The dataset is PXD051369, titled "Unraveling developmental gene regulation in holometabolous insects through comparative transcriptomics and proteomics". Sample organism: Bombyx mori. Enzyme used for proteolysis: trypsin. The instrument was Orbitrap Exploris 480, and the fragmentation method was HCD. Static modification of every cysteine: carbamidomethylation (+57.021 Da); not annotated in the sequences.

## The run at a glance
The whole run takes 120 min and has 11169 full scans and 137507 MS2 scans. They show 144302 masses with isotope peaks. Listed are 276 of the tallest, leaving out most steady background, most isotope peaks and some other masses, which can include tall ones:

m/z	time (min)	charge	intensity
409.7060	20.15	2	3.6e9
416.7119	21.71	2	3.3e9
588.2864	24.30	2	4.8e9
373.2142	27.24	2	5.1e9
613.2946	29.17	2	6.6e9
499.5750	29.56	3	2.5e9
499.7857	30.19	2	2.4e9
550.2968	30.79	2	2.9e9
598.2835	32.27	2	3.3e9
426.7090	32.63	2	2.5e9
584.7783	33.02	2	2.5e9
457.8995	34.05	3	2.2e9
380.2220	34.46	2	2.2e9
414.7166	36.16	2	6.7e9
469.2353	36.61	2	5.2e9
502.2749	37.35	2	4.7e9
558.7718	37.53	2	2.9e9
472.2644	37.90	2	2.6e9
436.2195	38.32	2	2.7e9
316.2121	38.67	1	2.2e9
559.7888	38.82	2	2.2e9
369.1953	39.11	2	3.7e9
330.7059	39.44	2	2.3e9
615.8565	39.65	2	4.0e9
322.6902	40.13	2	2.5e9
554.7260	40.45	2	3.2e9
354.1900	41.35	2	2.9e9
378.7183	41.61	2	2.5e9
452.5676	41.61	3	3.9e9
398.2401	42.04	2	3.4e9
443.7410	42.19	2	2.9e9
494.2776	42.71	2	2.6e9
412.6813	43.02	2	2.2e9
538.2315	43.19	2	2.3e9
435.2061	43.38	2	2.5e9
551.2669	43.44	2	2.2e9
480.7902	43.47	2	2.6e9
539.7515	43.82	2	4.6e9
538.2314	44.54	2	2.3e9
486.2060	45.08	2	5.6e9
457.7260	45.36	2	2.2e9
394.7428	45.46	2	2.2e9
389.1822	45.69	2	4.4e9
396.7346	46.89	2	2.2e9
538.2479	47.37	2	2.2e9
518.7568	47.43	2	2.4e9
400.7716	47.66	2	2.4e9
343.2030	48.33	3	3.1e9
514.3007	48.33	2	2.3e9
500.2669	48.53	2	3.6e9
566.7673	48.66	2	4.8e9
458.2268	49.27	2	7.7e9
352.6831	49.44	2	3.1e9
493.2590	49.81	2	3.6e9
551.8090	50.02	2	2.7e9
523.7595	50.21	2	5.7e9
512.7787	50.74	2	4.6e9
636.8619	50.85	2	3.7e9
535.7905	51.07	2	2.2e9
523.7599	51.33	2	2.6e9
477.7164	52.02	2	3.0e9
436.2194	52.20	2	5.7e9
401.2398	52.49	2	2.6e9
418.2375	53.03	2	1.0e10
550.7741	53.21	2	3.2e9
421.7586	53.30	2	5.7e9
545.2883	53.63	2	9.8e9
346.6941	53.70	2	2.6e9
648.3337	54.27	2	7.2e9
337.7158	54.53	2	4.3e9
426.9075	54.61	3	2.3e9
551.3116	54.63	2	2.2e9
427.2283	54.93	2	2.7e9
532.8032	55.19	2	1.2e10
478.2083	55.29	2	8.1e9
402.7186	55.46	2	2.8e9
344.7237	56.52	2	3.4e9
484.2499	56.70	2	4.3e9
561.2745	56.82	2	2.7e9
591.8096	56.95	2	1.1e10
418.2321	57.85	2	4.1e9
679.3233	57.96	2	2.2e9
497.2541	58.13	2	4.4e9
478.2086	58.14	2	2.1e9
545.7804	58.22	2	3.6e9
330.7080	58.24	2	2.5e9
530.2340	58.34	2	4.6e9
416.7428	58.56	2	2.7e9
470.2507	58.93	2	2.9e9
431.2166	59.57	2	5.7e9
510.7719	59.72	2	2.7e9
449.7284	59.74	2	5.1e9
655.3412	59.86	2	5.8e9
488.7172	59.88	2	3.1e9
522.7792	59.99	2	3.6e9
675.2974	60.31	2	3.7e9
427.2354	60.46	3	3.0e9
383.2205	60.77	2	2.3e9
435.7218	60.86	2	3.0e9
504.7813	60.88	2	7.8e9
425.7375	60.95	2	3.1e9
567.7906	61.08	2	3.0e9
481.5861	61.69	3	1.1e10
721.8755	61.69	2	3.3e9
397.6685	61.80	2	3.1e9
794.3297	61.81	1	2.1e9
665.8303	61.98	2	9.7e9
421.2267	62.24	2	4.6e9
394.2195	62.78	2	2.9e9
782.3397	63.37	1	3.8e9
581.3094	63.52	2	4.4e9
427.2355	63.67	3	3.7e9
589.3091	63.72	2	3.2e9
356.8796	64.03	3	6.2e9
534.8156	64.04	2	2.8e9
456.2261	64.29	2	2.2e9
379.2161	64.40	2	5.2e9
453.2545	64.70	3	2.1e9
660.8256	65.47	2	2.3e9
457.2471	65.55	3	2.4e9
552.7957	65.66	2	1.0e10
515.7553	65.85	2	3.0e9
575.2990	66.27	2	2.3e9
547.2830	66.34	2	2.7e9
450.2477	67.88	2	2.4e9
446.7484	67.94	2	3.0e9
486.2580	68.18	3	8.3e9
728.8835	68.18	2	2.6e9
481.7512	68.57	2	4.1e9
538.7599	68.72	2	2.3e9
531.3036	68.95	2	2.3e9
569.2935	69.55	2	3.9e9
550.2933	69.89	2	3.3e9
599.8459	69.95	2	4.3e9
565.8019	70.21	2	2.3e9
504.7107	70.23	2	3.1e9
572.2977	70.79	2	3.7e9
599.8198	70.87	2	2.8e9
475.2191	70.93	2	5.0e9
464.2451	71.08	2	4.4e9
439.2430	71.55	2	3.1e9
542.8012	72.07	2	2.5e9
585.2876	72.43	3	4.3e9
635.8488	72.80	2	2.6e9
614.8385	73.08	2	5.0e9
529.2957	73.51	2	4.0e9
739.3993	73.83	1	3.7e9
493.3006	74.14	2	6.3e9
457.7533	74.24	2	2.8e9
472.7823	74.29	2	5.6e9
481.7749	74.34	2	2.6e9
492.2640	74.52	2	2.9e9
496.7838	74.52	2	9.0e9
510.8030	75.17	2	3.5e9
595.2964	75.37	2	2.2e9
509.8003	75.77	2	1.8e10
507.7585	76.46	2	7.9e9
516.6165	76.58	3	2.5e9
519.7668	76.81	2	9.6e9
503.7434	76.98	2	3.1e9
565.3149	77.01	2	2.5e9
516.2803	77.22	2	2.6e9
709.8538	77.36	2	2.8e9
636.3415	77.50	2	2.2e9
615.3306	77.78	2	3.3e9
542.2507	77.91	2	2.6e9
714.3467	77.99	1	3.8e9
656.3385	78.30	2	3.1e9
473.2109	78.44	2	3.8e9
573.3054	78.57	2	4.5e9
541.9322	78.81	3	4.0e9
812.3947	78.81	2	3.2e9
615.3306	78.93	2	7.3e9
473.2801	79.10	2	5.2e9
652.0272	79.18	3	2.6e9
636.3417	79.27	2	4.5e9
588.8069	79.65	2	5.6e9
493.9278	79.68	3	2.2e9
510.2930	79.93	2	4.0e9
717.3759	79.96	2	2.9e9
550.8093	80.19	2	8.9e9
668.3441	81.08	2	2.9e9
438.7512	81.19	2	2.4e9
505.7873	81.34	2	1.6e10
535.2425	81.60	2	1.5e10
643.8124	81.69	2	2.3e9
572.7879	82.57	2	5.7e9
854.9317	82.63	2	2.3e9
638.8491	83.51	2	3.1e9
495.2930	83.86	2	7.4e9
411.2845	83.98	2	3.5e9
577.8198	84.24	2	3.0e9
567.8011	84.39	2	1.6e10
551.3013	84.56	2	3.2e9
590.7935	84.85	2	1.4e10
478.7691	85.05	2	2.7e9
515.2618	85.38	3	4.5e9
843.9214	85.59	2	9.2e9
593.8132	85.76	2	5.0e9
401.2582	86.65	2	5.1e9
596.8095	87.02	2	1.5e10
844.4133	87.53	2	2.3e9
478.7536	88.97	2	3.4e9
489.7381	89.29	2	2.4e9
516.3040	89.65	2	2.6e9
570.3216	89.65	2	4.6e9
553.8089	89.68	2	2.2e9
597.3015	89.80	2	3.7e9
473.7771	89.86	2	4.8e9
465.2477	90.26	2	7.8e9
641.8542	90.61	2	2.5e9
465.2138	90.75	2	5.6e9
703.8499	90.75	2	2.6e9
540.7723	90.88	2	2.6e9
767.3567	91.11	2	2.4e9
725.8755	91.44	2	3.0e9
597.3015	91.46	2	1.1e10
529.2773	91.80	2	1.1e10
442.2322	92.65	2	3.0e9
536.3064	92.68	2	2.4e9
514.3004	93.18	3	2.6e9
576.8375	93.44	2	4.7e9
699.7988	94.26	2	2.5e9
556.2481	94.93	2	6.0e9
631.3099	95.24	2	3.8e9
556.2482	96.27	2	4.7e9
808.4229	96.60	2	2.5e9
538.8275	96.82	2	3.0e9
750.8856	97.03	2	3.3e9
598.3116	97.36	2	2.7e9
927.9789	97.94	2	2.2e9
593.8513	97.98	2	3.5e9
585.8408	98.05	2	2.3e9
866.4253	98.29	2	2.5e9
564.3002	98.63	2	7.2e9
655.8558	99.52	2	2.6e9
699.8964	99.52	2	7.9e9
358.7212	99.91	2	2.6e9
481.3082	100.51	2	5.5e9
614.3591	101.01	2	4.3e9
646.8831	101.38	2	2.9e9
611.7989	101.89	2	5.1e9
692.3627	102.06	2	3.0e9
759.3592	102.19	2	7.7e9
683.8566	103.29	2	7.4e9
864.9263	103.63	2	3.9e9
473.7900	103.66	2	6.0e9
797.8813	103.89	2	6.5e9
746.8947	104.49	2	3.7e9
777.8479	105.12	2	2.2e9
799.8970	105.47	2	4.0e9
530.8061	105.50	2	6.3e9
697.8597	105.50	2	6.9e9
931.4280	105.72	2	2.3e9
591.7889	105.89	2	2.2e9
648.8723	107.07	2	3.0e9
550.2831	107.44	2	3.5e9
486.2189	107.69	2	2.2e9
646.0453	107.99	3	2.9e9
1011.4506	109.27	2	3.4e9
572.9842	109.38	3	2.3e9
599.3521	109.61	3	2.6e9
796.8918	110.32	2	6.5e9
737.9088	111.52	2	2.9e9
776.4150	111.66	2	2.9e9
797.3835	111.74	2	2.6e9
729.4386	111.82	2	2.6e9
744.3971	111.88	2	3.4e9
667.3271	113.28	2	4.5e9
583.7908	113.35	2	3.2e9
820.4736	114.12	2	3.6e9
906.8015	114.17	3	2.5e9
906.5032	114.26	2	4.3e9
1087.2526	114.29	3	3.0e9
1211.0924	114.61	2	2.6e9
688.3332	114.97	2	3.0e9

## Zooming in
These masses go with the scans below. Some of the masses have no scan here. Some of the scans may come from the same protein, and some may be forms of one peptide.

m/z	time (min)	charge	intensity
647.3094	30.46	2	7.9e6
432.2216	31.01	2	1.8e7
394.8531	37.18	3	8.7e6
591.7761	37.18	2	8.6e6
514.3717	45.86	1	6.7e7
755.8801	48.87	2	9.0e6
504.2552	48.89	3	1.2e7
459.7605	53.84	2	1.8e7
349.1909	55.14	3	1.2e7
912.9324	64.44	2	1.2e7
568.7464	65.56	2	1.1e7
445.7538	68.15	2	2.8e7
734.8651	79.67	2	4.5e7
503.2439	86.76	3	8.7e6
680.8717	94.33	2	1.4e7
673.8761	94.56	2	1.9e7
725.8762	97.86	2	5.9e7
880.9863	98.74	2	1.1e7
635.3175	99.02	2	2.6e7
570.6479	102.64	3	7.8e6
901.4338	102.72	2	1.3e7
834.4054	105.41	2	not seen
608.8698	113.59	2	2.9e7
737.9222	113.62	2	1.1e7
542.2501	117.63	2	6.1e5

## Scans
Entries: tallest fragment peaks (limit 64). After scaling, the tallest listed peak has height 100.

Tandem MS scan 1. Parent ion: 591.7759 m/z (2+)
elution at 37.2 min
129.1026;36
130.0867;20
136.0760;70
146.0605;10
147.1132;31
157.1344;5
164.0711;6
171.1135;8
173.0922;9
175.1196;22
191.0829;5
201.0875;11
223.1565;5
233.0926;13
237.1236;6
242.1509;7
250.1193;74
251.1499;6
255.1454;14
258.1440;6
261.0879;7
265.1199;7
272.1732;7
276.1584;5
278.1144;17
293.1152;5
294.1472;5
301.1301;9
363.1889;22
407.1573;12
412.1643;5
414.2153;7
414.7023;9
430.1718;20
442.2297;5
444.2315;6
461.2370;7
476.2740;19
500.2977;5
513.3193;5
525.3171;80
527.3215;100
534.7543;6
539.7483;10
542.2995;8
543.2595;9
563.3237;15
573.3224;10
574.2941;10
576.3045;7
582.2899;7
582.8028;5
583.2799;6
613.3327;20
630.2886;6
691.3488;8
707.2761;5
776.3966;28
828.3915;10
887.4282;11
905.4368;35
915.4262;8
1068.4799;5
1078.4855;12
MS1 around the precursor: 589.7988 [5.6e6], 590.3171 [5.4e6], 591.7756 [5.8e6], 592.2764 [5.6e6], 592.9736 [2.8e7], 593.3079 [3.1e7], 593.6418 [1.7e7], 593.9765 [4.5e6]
Peak assignments: 147.1132 [y1] | 276.1584 [y2] | 363.1889 [y3] | 476.2740 [y4] | 613.3327 [y5] | 776.3966 [y6] | 905.4368 [y7] | 534.7543 [y8++] | 278.1144 [b2] | 407.1573 [b3] | 707.2761 [b5] | 129.1026 [y1-H2O] | 130.0867 [y1-NH3] | 258.1440 [y2-H2O] | 887.4282 [y7-H2O] | 261.0879 [b2-NH3] | 250.1193 [a2] | 223.1565 [internal-HI-CO] | 251.1499 [internal-HI] | 265.1199 [internal-YE-CO] | 293.1152 [internal-YE] | 301.1301 [internal-YH] | 412.1643 [internal-EYH-H2O] | 414.2153 [internal-YHI] | 430.1718 [internal-EYH] | 543.2595 [internal-EYHI] | 136.0760 [Imm-Y]
Peptide matches:
1. NYEYHISEK | very high

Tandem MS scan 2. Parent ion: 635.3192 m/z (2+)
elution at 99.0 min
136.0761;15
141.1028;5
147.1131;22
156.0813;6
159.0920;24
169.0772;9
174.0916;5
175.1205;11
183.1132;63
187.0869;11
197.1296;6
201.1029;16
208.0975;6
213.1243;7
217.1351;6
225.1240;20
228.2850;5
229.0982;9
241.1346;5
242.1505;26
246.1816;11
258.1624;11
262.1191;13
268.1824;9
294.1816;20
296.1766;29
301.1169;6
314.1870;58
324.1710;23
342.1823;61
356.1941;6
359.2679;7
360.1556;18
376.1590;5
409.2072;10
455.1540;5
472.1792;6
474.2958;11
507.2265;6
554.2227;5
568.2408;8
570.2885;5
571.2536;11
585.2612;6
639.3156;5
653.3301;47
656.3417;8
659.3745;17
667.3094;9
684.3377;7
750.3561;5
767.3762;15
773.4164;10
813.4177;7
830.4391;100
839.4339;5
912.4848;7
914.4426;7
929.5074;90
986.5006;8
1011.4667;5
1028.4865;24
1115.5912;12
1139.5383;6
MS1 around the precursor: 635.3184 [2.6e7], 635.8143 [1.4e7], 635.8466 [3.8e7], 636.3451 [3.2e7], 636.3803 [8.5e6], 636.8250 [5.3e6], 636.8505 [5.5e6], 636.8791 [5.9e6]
Peak assignments: 147.1131 [y1] | 294.1816 [y2] | 409.2072 [y3] | 653.3301 [y5] | 767.3762 [y6] | 914.4426 [y7] | 1028.4865 [y8] | 242.1505 [b2] | 356.1941 [b3] | 1011.4667 [y8-NH3] | 225.1240 [b2-NH3] | 360.1556 [internal-PFD] | 507.2265 [internal-PFDF]
Peptide matches:
1. LQNFNPFDFK | very high

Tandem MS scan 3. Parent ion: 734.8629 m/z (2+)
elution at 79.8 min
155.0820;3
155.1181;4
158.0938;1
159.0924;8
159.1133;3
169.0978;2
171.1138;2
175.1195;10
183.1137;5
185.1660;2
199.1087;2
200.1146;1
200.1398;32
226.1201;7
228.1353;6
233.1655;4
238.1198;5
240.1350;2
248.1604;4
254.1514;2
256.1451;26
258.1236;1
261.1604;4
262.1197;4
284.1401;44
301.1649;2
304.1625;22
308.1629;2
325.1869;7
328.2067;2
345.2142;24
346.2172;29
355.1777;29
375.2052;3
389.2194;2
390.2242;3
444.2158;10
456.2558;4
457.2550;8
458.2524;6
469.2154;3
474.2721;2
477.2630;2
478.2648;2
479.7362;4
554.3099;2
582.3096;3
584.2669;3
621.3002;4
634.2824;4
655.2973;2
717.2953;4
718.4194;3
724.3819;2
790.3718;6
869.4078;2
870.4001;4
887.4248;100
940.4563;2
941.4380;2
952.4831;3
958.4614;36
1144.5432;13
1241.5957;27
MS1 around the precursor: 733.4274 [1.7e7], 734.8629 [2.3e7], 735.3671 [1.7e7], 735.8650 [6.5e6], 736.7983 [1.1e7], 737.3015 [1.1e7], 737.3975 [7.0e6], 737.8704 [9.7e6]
Peak assignments: 175.1195 [y1] | 304.1625 [y2] | 634.2824 [y5] | 790.3718 [y7] | 887.4248 [y8] | 444.2158 [y8++] | 958.4614 [y9] | 479.7362 [y9++] | 1144.5432 [y10] | 1241.5957 [y11] | 621.3002 [y11++] | 228.1353 [b2] | 325.1869 [b3] | 582.3096 [b5] | 158.0938 [y1-NH3] | 869.4078 [y8-H2O] | 870.4001 [y8-NH3] | 940.4563 [y9-H2O] | 941.4380 [y9-NH3] | 308.1629 [b3-NH3] | 200.1398 [a2] | 554.3099 [a5] | 155.0820 [internal-PG] | 169.0978 [internal-AP] | 226.1201 [internal-APG] | 254.1514 [internal-PGV] | 256.1451 [internal-PW-CO] | 258.1236 [internal-WA] | 284.1401 [internal-PW] | 355.1777 [internal-PWA] | 584.2669 [internal-PGVNTD] | 159.0924 [Imm-W]
Peptide matches:
1. NLPWAPGVNTDER | very high

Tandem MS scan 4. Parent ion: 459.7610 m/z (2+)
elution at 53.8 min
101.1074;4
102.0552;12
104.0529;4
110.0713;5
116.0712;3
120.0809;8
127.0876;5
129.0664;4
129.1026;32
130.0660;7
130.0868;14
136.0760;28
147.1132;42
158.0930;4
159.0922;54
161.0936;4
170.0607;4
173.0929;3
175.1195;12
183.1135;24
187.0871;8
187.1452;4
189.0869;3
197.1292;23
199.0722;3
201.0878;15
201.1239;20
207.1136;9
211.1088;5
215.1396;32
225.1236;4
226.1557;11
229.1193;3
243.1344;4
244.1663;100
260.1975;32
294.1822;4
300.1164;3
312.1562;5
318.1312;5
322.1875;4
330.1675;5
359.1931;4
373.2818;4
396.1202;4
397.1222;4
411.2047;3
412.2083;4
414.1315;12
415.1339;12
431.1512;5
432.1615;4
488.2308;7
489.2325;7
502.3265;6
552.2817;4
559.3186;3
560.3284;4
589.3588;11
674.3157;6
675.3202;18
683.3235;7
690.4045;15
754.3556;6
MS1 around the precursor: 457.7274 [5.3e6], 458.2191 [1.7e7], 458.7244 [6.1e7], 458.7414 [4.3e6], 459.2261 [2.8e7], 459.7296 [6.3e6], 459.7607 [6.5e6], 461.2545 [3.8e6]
Peak assignments: 147.1132 [y1] | 260.1975 [y2] | 373.2818 [y3] | 502.3265 [y4] | 589.3588 [y5] | 690.4045 [y6] | 229.1193 [b2] | 330.1675 [b3] | 129.1026 [y1-H2O] | 130.0868 [y1-NH3] | 211.1088 [b2-H2O] | 312.1562 [b3-H2O] | 102.0552 [a1] | 201.1239 [a2] | 318.1312 [internal-TSE] | 101.1074 [Imm-K]
Peptide matches:
1. EVTSELLK | high

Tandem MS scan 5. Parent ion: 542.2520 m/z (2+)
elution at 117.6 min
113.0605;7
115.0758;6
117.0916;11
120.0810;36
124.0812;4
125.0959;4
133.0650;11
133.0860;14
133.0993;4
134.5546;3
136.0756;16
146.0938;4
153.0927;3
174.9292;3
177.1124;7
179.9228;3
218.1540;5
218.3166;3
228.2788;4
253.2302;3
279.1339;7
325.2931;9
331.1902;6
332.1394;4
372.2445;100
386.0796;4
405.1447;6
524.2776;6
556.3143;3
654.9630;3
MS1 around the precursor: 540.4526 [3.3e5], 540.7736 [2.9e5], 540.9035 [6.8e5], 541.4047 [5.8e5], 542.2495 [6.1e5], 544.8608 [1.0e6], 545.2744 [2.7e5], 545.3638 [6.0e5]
Peak assignments: none made
Peptide matches: unknown

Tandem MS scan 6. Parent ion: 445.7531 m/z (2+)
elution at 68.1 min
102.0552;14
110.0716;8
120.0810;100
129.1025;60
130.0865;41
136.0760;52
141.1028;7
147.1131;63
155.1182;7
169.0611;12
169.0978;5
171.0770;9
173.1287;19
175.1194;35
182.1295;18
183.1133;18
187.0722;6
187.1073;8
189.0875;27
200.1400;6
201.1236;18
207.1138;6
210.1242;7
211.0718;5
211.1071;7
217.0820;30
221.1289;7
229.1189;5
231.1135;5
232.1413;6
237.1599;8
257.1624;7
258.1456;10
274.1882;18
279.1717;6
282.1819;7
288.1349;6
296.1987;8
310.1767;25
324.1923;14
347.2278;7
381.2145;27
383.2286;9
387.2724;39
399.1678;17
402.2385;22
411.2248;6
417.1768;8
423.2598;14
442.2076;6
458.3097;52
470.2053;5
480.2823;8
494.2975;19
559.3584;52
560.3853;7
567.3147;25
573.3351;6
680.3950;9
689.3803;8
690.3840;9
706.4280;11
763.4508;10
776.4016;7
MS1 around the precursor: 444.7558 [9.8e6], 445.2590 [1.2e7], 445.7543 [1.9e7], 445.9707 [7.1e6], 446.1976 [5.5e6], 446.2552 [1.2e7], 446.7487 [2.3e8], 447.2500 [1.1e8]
Peak assignments: 147.1131 [y1] | 423.2598 [y3] | 494.2975 [y4] | 680.3950 [y6] | 211.1071 [b2] | 310.1767 [b3] | 129.1025 [y1-H2O] | 130.0865 [y1-NH3] | 183.1133 [a2] | 282.1819 [a3] | 258.1456 [internal-VSA] | 136.0760 [Imm-Y]
Peptide matches:
1. [Gln->pyro-Glu]-QVVSAIYK | very high
Probably co-isolated: EGFTALVR, 2+, precursor 446.75. Ions: 175.1194 [y1] | 187.0722 [b2] | 274.1882 [y2] | 387.2724 [y3] | 458.3097 [y4] | 559.3584 [y5] | 706.4280 [y6] | 763.4508 [y7]

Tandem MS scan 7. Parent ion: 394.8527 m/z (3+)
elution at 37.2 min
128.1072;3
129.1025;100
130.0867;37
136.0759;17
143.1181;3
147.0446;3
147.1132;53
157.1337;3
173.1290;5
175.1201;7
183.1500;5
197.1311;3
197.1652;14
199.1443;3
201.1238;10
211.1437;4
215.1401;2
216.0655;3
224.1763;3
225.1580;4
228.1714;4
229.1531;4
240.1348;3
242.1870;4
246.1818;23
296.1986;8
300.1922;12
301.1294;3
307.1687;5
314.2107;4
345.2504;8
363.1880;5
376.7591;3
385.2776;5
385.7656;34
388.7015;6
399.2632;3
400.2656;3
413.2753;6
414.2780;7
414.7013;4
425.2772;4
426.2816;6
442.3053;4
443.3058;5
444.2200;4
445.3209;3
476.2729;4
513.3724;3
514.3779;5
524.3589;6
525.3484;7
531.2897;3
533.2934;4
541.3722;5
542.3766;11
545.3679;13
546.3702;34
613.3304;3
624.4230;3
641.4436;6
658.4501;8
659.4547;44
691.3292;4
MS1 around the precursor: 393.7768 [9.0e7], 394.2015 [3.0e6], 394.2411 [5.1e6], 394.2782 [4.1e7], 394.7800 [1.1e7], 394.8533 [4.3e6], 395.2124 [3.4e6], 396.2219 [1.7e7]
Same neutral mass as scan 1, in a different charge state and at about the same time. The peaks in common include that scan's y1, y3, y4 and y5.
Peak assignments: 147.1132 [y1] | 363.1880 [y3] | 476.2729 [y4] | 613.3304 [y5] | 307.1687 [y5++] | 388.7015 [y6++] | 129.1025 [y1-H2O] | 130.0867 [y1-NH3] | 444.2200 [y7-H2O++] | 136.0759 [Imm-Y]
Peptide matches:
1. NYEYHISEK | very high
Probably co-isolated: KLTVVVK, 2+, precursor 393.78. Ions: 242.1870 [b2] | 246.1818 [y2] | 345.2504 [y3] | 442.3053 [b4] | 541.3722 [b5] | 545.3679 [y5] | 658.4501 [y6]

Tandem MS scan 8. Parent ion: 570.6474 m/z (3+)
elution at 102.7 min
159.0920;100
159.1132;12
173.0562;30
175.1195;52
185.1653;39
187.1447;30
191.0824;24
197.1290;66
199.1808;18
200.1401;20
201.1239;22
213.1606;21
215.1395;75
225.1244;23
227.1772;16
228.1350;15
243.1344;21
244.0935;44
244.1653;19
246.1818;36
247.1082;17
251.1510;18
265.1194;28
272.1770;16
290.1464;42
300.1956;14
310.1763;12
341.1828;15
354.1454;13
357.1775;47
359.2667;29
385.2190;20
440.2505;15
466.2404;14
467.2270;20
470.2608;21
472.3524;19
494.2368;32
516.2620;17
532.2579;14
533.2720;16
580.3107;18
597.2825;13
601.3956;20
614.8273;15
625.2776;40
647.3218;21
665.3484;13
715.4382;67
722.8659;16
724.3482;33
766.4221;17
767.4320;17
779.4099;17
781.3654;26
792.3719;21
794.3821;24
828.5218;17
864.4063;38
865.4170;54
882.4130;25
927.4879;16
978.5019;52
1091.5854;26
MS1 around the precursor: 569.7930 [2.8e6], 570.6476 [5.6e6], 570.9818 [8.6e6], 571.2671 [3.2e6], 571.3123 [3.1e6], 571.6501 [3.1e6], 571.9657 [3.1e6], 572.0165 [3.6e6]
Peak assignments: 246.1818 [y2] | 359.2667 [y3] | 472.3524 [y4] | 601.3956 [y5] | 715.4382 [y6] | 828.5218 [y7] | 173.0562 [b2] | 244.0935 [b3] | 357.1775 [b4] | 494.2368 [b5] | 625.2776 [b6] | 724.3482 [b7] | 781.3654 [b8] | 882.4130 [b9] | 864.4063 [b9-H2O] | 466.2404 [a5] | 597.2825 [a6] | 470.2608 [internal-LNEI]
Peptide matches:
1. DGALHMVGTLNEILVK | very high

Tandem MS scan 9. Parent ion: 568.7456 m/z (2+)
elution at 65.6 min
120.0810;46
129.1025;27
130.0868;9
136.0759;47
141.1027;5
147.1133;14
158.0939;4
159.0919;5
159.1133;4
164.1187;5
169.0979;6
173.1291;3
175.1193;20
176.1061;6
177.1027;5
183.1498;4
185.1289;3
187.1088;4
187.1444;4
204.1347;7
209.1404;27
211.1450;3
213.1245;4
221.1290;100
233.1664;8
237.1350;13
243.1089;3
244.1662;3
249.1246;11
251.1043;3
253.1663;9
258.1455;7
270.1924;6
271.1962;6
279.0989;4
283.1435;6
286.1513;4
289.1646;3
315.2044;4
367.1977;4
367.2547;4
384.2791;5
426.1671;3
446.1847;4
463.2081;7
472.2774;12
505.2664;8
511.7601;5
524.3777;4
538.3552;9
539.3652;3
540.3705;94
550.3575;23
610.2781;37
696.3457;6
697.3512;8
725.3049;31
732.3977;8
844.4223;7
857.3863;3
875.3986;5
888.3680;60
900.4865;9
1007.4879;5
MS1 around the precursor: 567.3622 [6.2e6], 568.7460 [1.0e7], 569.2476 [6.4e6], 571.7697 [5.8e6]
Peak assignments: 175.1193 [y1] | 463.2081 [y3] | 610.2781 [y4] | 725.3049 [y5] | 888.3680 [y6] | 249.1246 [b2] | 158.0939 [y1-NH3] | 286.1513 [y2-NH3] | 446.1847 [y3-NH3] | 221.1290 [a2] | 251.1043 [internal-YD-CO] | 279.0989 [internal-YD] | 426.1671 [internal-FYD] | 120.0810 [Imm-F] | 136.0759 [Imm-Y]
Peptide matches:
1. TFYDFCQR | very high

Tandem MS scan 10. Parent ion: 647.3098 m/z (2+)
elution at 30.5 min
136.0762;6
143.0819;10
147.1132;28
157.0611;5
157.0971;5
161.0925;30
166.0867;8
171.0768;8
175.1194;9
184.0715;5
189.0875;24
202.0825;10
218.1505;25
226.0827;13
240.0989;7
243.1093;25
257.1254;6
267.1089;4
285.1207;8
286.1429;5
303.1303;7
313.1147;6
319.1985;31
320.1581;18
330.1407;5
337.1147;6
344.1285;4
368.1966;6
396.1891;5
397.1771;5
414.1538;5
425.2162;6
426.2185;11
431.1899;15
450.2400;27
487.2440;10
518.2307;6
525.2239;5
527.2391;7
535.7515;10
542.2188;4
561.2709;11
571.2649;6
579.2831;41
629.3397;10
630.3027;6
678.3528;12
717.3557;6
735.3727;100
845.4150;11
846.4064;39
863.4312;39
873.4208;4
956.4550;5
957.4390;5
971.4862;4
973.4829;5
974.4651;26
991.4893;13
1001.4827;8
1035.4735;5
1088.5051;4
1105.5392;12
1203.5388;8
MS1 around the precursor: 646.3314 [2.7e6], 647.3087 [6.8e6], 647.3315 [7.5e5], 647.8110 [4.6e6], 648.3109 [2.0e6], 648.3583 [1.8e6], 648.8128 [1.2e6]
Peak assignments: 147.1132 [y1] | 218.1505 [y2] | 319.1985 [y3] | 450.2400 [y4] | 579.2831 [y5] | 678.3528 [y6] | 735.3727 [y7] | 863.4312 [y8] | 991.4893 [y9] | 1105.5392 [y10] | 189.0875 [b2] | 303.1303 [b3] | 431.1899 [b4] | 561.2709 [y5-H2O] | 717.3557 [y7-H2O] | 845.4150 [y8-H2O] | 846.4064 [y8-NH3] | 973.4829 [y9-H2O] | 974.4651 [y9-NH3] | 487.2440 [y9-H2O++] | 1088.5051 [y10-NH3] | 171.0768 [b2-H2O] | 285.1207 [b3-H2O] | 542.2188 [b5-NH3] | 161.0925 [a2] | 157.0971 [internal-GV] | 184.0715 [internal-SN-H2O] | 202.0825 [internal-SN] | 243.1093 [internal-NQ] | 257.1254 [internal-QQ] | 286.1429 [internal-GVE] | 330.1407 [internal-SNQ]
Peptide matches:
1. TSNQQGVEMTAK | very high

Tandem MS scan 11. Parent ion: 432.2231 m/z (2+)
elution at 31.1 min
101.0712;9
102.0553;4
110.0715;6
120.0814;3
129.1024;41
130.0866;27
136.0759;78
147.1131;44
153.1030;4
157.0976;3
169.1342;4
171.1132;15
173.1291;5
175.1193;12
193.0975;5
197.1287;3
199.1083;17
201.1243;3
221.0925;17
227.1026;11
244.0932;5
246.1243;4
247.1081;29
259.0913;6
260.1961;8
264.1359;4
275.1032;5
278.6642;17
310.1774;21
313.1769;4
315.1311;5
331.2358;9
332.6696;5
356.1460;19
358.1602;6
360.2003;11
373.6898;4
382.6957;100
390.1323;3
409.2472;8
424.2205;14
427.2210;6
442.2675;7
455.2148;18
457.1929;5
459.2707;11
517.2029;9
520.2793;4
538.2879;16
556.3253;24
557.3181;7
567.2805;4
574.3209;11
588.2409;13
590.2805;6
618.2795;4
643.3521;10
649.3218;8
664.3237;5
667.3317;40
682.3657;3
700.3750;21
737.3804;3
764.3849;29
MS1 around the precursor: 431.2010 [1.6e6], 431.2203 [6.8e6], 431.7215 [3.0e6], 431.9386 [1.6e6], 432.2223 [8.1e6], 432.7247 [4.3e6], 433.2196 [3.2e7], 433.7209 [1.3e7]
Peak assignments: 175.1193 [y1] | 360.2003 [y3] | 459.2707 [y4] | 556.3253 [y5] | 278.6642 [y5++] | 643.3521 [y6] | 700.3750 [y7] | 221.0925 [b2] | 313.1769 [y6-H2O++] | 682.3657 [y7-H2O] | 193.0975 [a2] | 136.0759 [Imm-Y]
Peptide matches:
1. YGSPVNAR | very high
Probably co-isolated: TPEEVYK, 2+, precursor 433.22. Ions: 147.1131 [y1] | 199.1083 [b2] | 310.1774 [y2] | 409.2472 [y3] | 457.1929 [b4] | 538.2879 [y4] | 667.3317 [y5] | 764.3849 [y6]

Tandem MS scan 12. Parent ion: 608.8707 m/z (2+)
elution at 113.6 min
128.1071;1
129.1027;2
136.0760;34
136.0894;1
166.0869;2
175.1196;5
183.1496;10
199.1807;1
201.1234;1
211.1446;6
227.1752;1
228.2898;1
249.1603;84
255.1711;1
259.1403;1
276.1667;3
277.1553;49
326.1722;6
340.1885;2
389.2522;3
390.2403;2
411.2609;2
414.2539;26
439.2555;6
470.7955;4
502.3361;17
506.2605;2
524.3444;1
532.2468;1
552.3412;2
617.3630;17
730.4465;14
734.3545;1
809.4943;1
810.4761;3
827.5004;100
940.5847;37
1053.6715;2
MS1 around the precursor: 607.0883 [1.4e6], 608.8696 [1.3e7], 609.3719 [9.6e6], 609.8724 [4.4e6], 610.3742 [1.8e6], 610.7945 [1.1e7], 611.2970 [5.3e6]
Peak assignments: 175.1196 [y1] | 276.1667 [y2] | 389.2522 [y3] | 502.3361 [y4] | 617.3630 [y5] | 730.4465 [y6] | 827.5004 [y7] | 414.2539 [y7++] | 940.5847 [y8] | 470.7955 [y8++] | 1053.6715 [y9] | 277.1553 [b2] | 390.2403 [b3] | 809.4943 [y7-H2O] | 810.4761 [b7-H2O] | 249.1603 [a2] | 183.1496 [internal-LP-CO] | 199.1807 [internal-IL-CO] | 211.1446 [internal-LP] | 227.1752 [internal-IL] | 326.1722 [internal-PLD] | 439.2555 [internal-LPLD] | 552.3412 [internal-PLDLI] | 136.0760 [Imm-Y]
Peptide matches:
1. YILPLDLITR | very high

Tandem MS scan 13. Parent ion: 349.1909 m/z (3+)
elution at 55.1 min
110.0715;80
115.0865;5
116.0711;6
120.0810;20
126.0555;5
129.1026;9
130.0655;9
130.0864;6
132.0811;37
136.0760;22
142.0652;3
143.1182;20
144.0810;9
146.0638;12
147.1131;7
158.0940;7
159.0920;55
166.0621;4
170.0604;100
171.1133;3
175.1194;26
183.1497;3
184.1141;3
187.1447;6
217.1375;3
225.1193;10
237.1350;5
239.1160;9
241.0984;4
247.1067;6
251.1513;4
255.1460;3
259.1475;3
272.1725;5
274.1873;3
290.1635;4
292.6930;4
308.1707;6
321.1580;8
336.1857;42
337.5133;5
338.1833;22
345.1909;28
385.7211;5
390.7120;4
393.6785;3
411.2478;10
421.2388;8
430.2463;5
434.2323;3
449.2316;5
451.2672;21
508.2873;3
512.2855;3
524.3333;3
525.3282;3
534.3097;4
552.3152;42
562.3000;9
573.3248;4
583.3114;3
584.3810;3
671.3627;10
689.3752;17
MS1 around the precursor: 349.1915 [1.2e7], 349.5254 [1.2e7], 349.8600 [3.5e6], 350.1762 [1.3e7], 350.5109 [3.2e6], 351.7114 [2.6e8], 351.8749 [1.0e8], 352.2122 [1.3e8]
Peak assignments: 175.1194 [y1] | 338.1833 [y2] | 451.2672 [y3] | 552.3152 [y4] | 689.3752 [y5] | 345.1909 [y5++] | 430.2463 [y7++] | 158.0940 [y1-NH3] | 321.1580 [y2-NH3] | 534.3097 [y4-H2O] | 671.3627 [y5-H2O] | 336.1857 [y5-H2O++] | 385.7211 [y6-H2O++] | 421.2388 [y7-H2O++] | 143.1182 [internal-AV-CO] | 171.1133 [internal-AV] | 237.1350 [internal-VH] | 239.1160 [internal-HT] | 308.1707 [internal-AVH] | 110.0715 [Imm-H] | 136.0760 [Imm-Y] | 159.0920 [Imm-W]
Peptide matches:
1. WAVHTLYR | very high

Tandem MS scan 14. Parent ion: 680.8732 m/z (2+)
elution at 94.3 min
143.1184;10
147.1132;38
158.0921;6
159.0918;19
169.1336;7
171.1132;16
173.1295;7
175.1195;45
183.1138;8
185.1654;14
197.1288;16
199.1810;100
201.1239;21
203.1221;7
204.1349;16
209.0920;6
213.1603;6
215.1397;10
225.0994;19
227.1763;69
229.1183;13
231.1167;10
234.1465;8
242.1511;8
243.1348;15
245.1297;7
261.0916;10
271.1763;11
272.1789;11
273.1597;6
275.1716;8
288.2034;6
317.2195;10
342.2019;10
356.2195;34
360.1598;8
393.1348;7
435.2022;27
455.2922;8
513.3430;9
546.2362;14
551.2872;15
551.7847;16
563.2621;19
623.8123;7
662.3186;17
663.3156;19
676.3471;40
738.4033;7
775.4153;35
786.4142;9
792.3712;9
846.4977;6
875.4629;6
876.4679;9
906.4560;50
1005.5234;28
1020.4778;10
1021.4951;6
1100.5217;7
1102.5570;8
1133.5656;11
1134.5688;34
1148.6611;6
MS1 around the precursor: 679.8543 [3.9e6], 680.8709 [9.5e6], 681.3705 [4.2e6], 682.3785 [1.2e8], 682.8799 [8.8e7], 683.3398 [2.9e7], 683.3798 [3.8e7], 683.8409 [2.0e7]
Peak assignments: 147.1132 [y1] | 204.1349 [y2] | 275.1716 [y3] | 435.2022 [y4] | 563.2621 [y5] | 676.3471 [y6] | 775.4153 [y7] | 906.4560 [y8] | 1005.5234 [y9] | 1134.5688 [y10] | 227.1763 [b2] | 356.2195 [b3] | 455.2922 [b4] | 546.2362 [y5-NH3] | 199.1810 [a2] | 185.1654 [internal-VL-CO] | 201.1239 [internal-EV-CO] | 203.1221 [internal-VM-CO] | 213.1603 [internal-VL] | 215.1397 [internal-LE-CO] | 229.1183 [internal-EV] | 231.1167 [internal-VM] | 242.1511 [internal-LQ] | 243.1348 [internal-LE] | 342.2019 [internal-LEV] | 360.1598 [internal-EVM]
Peptide matches:
1. LLEVMVLQCAGK | very high

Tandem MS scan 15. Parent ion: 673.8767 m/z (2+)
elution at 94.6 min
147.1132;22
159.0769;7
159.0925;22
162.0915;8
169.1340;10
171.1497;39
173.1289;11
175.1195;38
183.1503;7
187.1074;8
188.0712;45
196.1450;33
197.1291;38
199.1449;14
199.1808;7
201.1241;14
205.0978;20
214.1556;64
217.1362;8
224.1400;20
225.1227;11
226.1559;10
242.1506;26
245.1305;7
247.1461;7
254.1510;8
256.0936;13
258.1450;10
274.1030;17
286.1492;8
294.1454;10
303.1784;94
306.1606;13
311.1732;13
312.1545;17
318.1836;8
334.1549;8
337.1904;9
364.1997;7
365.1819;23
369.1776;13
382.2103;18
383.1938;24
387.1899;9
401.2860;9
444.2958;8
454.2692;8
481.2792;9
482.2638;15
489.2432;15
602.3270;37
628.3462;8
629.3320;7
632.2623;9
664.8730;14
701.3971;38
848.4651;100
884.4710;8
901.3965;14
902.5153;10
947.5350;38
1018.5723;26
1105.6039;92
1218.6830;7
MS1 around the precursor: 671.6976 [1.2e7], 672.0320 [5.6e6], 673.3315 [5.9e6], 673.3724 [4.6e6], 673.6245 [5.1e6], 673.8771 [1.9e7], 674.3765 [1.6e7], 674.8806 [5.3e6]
Peak assignments: 175.1195 [y1] | 303.1784 [y2] | 489.2432 [y4] | 602.3270 [y5] | 701.3971 [y6] | 848.4651 [y7] | 947.5350 [y8] | 1018.5723 [y9] | 1105.6039 [y10] | 1218.6830 [y11] | 242.1506 [b2] | 286.1492 [y2-NH3] | 224.1400 [b2-H2O] | 225.1227 [b2-NH3] | 311.1732 [b3-H2O] | 312.1545 [b3-NH3] | 382.2103 [b4-H2O] | 383.1938 [b4-NH3] | 481.2792 [b5-H2O] | 482.2638 [b5-NH3] | 628.3462 [b6-H2O] | 629.3320 [b6-NH3] | 214.1556 [a2] | 664.8730 [p-H2O++] | 159.0769 [internal-SA] | 173.1289 [internal-LS-CO] | 201.1241 [internal-LS] | 247.1461 [internal-VF] | 258.1450 [internal-SAV] | 318.1836 [internal-AVF]
Peptide matches:
1. QLSAVFVLADQR | very high

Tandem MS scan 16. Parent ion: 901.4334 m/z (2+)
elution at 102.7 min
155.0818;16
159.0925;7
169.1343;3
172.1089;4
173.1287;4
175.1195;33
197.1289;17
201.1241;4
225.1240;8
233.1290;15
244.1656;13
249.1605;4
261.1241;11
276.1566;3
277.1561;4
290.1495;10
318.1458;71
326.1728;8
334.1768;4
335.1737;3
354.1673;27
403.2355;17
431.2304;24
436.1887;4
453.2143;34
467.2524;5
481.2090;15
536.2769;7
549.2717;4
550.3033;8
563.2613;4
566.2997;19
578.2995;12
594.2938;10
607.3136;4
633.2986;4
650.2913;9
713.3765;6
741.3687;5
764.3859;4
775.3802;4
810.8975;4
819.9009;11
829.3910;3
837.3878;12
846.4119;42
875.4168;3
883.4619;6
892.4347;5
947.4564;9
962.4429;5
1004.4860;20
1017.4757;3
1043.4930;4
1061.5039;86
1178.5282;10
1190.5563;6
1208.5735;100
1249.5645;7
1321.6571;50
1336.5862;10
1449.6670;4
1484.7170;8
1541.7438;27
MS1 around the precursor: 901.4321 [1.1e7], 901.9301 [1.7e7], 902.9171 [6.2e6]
Peak assignments: 175.1195 [y1] | 290.1495 [y2] | 563.2613 [y4] | 650.2913 [y5] | 846.4119 [y7] | 947.4564 [y8] | 1004.4860 [y9] | 1061.5039 [y10] | 1208.5735 [y11] | 1321.6571 [y12] | 1484.7170 [y13] | 1541.7438 [y14] | 819.9009 [y15++] | 261.1241 [b2] | 318.1458 [b3] | 481.2090 [b4] | 594.2938 [b5] | 741.3687 [b6] | 829.3910 [y7-NH3] | 1043.4930 [y10-H2O] | 1190.5563 [y11-H2O] | 810.8975 [y15-H2O++] | 837.3878 [b8-H2O] | 233.1290 [a2] | 453.2143 [a4] | 566.2997 [a5] | 892.4347 [p-H2O++] | 155.0818 [internal-PG] | 169.1343 [internal-PV-CO] | 197.1289 [internal-PV] | 249.1605 [internal-YL-CO] | 277.1561 [internal-YL] | 334.1768 [internal-GYL] | 431.2304 [internal-PGYL] | 578.2995 [internal-PGYLF] | 159.0925 [Imm-W]
Peptide matches:
1. YPGYLFGGTPVSSWDR | very high

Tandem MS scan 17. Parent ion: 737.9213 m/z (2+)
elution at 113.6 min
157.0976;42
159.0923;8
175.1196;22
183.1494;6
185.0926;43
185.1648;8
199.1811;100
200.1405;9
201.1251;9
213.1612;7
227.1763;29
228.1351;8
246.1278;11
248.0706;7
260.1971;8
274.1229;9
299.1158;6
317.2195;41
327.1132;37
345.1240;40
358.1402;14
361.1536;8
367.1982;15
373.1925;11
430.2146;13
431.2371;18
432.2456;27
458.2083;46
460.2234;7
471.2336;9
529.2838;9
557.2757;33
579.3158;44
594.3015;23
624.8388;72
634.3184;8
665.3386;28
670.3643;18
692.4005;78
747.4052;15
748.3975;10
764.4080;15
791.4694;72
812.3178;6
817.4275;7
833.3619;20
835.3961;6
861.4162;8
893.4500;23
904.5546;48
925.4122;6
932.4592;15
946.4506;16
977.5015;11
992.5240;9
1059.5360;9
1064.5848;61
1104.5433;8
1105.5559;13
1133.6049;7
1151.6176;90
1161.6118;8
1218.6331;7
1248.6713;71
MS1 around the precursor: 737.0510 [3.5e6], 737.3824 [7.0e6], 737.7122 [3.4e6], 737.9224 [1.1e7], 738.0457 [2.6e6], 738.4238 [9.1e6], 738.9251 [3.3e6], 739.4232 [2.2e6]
Peak assignments: 260.1971 [y2] | 317.2195 [y3] | 432.2456 [y4] | 579.3158 [y5] | 692.4005 [y6] | 791.4694 [y7] | 904.5546 [y8] | 1064.5848 [y9] | 1151.6176 [y10] | 1248.6713 [y11] | 624.8388 [y11++] | 227.1763 [b2] | 1133.6049 [y10-H2O] | 199.1811 [a2] | 157.0976 [internal-PS-CO] | 185.0926 [internal-PS] | 185.1648 [internal-LV-CO] | 213.1612 [internal-LV] | 246.1278 [internal-CL-CO] | 248.0706 [internal-SC] | 274.1229 [internal-CL] | 327.1132 [internal-PSC-H2O] | 345.1240 [internal-PSC] | 361.1536 [internal-SCL] | 373.1925 [internal-CLV] | 458.2083 [internal-LPSC] | 460.2234 [internal-SCLV] | 557.2757 [internal-PSCLV] | 670.3643 [internal-PSCLVL]
Peptide matches:
1. LLPSCLVLFDGLK | very high
Probably co-isolated: DKNIYLPMELVEVAYGQAR, 3+, precursor 737.05. Ions: 175.1196 [y1] | 431.2371 [y4] | 594.3015 [y5] | 634.3184 [b5] | 665.3386 [y6] | 747.4052 [b6] | 764.4080 [y7] | 893.4500 [y8] | 992.5240 [y9] | 1104.5433 [b9]

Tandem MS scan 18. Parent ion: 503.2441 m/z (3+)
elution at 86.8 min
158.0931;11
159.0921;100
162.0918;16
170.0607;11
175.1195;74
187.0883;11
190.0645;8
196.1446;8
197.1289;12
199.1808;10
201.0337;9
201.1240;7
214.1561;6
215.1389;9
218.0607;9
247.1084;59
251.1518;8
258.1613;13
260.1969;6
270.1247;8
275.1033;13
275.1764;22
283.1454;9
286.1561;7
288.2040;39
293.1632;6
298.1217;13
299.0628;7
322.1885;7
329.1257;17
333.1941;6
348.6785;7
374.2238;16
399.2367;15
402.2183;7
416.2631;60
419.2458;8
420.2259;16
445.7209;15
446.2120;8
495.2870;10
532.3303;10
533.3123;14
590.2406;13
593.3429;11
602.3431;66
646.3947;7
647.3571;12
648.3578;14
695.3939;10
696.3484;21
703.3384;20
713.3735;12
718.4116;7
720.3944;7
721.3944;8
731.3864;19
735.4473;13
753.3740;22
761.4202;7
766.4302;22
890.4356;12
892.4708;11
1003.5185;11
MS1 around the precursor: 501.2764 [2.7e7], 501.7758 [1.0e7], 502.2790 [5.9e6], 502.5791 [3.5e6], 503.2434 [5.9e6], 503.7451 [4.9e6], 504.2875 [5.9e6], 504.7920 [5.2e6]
Peak assignments: 175.1195 [y1] | 288.2040 [y2] | 593.3429 [y5] | 753.3740 [y6] | 890.4356 [y7] | 445.7209 [y7++] | 1003.5185 [y8] | 218.0607 [b2] | 158.0931 [y1-NH3] | 190.0645 [a2] | 159.0921 [Imm-W]
Peptide matches:
1. GCWVLHCFASIR with an M+2 precursor | very high

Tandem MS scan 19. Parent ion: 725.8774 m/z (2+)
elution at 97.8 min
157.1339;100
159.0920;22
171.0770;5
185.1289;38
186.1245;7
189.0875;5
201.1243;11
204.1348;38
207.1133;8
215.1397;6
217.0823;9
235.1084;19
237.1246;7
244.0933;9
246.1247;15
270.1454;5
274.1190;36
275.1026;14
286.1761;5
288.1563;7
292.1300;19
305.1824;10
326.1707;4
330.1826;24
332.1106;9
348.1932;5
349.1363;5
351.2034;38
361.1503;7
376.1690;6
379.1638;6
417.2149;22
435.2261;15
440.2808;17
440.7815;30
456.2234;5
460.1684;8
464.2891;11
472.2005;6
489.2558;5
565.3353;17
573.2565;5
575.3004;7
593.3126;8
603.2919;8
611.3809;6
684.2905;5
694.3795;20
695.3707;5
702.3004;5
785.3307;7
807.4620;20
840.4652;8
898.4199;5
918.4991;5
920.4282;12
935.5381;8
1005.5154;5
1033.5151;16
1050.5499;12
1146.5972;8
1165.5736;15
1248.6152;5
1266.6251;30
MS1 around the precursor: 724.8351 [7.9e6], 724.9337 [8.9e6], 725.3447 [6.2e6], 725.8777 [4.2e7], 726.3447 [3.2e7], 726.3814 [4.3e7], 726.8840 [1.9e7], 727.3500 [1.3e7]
Peak assignments: 204.1348 [y2] | 351.2034 [y3] | 464.2891 [y4] | 565.3353 [y5] | 694.3795 [y6] | 807.4620 [y7] | 1050.5499 [y9] | 1165.5736 [y10] | 1266.6251 [y11] | 185.1289 [b2] | 286.1761 [b3] | 186.1245 [y2-H2O] | 918.4991 [y8-NH3] | 1033.5151 [y9-NH3] | 1248.6152 [y11-H2O] | 157.1339 [a2] | 189.0875 [internal-TD-CO] | 215.1397 [internal-IT] | 217.0823 [internal-TD] | 244.0933 [internal-DQ] | 332.1106 [internal-TDD] | 460.1684 [internal-TDDQ]
Peptide matches:
1. AITDDQLETIFGK | very high

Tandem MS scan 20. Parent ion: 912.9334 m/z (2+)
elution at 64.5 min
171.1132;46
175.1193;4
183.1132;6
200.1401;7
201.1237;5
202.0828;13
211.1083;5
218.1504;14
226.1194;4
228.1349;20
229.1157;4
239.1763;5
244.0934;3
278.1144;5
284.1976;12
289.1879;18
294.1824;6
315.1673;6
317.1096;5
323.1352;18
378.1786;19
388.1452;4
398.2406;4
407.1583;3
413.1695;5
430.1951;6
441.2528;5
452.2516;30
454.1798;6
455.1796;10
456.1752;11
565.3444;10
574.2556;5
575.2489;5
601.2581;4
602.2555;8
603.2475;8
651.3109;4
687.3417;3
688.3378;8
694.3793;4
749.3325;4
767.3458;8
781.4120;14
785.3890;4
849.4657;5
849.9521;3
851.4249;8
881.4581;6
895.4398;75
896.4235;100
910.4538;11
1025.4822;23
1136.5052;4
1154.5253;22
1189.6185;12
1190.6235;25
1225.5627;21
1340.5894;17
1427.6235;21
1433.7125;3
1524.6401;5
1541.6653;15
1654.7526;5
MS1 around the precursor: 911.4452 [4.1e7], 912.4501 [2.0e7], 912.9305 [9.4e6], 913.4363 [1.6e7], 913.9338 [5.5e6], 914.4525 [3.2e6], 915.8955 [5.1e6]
Peak assignments: 218.1504 [y2] | 289.1879 [y3] | 452.2516 [y4] | 694.3793 [y6] | 781.4120 [y7] | 910.4538 [y8] | 1025.4822 [y9] | 1154.5253 [y10] | 1225.5627 [y11] | 1340.5894 [y12] | 1427.6235 [y13] | 1541.6653 [y14] | 1654.7526 [y15] | 171.1132 [b2] | 284.1976 [b3] | 398.2406 [b4] | 200.1401 [y2-H2O] | 201.1237 [y2-NH3] | 1136.5052 [y10-H2O] | 1524.6401 [y14-NH3] | 315.1673 [internal-LNS] | 317.1096 [internal-NSD] | 388.1452 [internal-NSDA] | 430.1951 [internal-LNSD]
Peptide matches:
1. AVLNSDAEDESEIYAAK | very high

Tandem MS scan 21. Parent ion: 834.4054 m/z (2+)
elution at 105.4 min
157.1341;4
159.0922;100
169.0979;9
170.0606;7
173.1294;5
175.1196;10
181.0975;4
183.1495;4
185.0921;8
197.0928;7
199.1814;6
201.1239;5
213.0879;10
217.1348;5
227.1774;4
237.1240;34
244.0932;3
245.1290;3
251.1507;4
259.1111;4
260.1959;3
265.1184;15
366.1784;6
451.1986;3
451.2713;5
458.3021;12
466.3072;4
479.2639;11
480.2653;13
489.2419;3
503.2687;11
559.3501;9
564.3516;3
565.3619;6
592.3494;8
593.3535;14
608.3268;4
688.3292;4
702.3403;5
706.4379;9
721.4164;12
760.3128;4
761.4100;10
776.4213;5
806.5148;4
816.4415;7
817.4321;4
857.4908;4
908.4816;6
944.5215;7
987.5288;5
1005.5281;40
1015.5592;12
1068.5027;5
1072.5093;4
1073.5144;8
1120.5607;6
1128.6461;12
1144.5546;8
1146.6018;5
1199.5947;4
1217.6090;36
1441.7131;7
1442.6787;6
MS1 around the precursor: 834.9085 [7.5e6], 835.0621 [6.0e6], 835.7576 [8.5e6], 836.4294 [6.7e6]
Peak assignments: 260.1959 [y2] | 458.3021 [y4] | 559.3501 [y5] | 761.4100 [y7] | 908.4816 [y8] | 1005.5281 [y9] | 503.2687 [y9++] | 1120.5607 [y10] | 1217.6090 [y11] | 702.3403 [y12++] | 265.1184 [b2] | 451.1986 [b3] | 987.5288 [y9-H2O] | 1199.5947 [y11-H2O] | 237.1240 [a2] | 185.0921 [internal-PD-CO] | 213.0879 [internal-PD] | 217.1348 [internal-PF-CO] | 245.1290 [internal-PF] | 159.0922 [Imm-W]
Peptide matches:
1. TYWPDPFSDTPTLK | very high

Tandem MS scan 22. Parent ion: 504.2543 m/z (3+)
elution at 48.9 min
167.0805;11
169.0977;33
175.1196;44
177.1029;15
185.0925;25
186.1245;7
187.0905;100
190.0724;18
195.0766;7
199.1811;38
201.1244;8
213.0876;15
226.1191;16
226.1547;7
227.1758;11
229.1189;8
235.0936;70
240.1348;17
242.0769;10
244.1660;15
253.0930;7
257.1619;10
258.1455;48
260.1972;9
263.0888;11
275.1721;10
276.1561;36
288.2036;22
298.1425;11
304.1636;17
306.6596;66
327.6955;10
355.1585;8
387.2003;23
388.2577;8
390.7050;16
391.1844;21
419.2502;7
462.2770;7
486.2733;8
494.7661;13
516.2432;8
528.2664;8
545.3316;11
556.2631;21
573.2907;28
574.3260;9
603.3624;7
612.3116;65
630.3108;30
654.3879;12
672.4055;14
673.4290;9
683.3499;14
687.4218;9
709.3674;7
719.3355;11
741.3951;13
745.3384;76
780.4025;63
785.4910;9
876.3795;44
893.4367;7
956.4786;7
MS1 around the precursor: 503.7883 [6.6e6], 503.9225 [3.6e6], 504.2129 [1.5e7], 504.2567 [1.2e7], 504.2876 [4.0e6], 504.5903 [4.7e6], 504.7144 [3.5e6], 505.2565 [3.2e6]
Peak assignments: 275.1721 [y2] | 388.2577 [y3] | 244.1660 [y4++] | 672.4055 [y6] | 785.4910 [y7] | 257.1619 [y2-H2O] | 258.1455 [y2-NH3] | 213.0876 [b2-H2O]
Peptide matches:
1. ETENDHIANVLQK | high

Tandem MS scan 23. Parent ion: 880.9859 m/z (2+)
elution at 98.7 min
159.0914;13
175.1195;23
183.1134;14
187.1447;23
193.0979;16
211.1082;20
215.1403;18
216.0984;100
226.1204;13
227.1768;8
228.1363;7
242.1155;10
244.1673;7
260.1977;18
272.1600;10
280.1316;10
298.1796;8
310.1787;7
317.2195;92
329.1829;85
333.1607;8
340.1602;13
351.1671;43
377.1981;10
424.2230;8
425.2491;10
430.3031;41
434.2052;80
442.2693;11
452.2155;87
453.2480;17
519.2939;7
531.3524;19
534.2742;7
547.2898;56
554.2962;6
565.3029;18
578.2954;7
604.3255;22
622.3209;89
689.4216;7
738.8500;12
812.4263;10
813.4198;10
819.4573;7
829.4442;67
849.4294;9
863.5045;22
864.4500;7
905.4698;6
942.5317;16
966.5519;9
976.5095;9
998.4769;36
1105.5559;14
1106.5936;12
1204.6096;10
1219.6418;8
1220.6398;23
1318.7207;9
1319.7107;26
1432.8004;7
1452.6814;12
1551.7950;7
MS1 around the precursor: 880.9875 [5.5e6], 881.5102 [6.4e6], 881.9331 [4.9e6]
Peak assignments: 377.1981 [y3] | 604.3255 [y5] | 829.4442 [y7] | 942.5317 [y8] | 1219.6418 [y10] | 1318.7207 [y11] | 216.0984 [b2] | 329.1829 [b3] | 442.2693 [b4] | 812.4263 [y7-NH3] | 340.1602 [internal-PQN] | 453.2480 [internal-LPQN] | 554.2962 [internal-PQNIT] | 1220.6398 [y10 isotope]
Peptide matches:
1. TNLIVNYLPQNITEK with an M+1 precursor | high

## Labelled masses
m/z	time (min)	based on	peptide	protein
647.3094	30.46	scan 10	TSNQQGVEMTAK	Importin N-terminal domain-containing protein (A0A8R2C974)
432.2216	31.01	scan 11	YGSPVNAR	Importin N-terminal domain-containing protein (A0A8R2C974)
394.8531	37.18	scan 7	NYEYHISEK	Importin N-terminal domain-containing protein (A0A8R2C974)
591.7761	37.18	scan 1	NYEYHISEK	Importin N-terminal domain-containing protein (A0A8R2C974)
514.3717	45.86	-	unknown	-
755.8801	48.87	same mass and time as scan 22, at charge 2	ETENDHIANVLQK	Importin N-terminal domain-containing protein (A0A8R2C974)
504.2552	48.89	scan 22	ETENDHIANVLQK	Importin N-terminal domain-containing protein (A0A8R2C974)
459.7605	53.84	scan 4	EVTSELLK	Importin N-terminal domain-containing protein (A0A8R2C974)
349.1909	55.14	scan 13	WAVHTLYR	Importin N-terminal domain-containing protein (A0A8R2C974)
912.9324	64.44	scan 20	AVLNSDAEDESEIYAAK	Importin N-terminal domain-containing protein (A0A8R2C974)
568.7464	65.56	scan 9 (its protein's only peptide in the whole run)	TFYDFCQR	L-dopachrome tautomerase yellow-f-like (A0A8R2R1Y7) (rests on one peptide)
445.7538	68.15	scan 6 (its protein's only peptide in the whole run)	[Gln->pyro-Glu]-QVVSAIYK	Axin (A0A8R2C9G1) (rests on one peptide)
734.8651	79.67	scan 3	NLPWAPGVNTDER	RRM domain-containing protein (A0A8R2C7B0)
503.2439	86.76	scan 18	GCWVLHCFASIR with an M+2 precursor	Importin N-terminal domain-containing protein (A0A8R2C974)
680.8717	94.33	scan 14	LLEVMVLQCAGK	Importin N-terminal domain-containing protein (A0A8R2C974)
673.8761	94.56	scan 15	QLSAVFVLADQR	Importin N-terminal domain-containing protein (A0A8R2C974)
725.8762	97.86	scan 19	AITDDQLETIFGK	RRM domain-containing protein (A0A8R2C7B0)
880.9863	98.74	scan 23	TNLIVNYLPQNITEK with an M+1 precursor	RRM domain-containing protein (A0A8R2C7B0)
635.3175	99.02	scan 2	LQNFNPFDFK	Uncharacterized protein (A0A8R1WRE3)
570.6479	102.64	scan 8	DGALHMVGTLNEILVK	Importin N-terminal domain-containing protein (A0A8R2C974)
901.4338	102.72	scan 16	YPGYLFGGTPVSSWDR	RRM domain-containing protein (A0A8R2C7B0)
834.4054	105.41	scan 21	TYWPDPFSDTPTLK	Uncharacterized protein (A0A8R1WRE3)
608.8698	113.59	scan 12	YILPLDLITR	Importin N-terminal domain-containing protein (A0A8R2C974)
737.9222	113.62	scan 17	LLPSCLVLFDGLK	Importin N-terminal domain-containing protein (A0A8R2C974)
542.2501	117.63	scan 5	unknown	-

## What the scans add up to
- Scans 1, 4, 7, 8, 10, 11, 12, 13, 14, 15, 17, 18, 20 and 22: 13 peptides of Importin N-terminal domain-containing protein (A0A8R2C974). These scans cover residues 158-166, 213-222, 263-270, 275-282, 432-447, 478-489, 543-550, 554-566, 723-751, 859-871, 923-934 and 1008-1019 of its 1050 residues.
- Scans 2 and 21: 2 peptides of Uncharacterized protein (A0A8R1WRE3). These scans cover residues 115-128 and 161-170 of its 644 residues.
- Scans 3, 16, 19 and 23: 4 peptides of RRM domain-containing protein (692349, A0A8R2C7B0). These scans cover residues 5-20, 63-77, 159-171 and 310-322 of its 336 residues.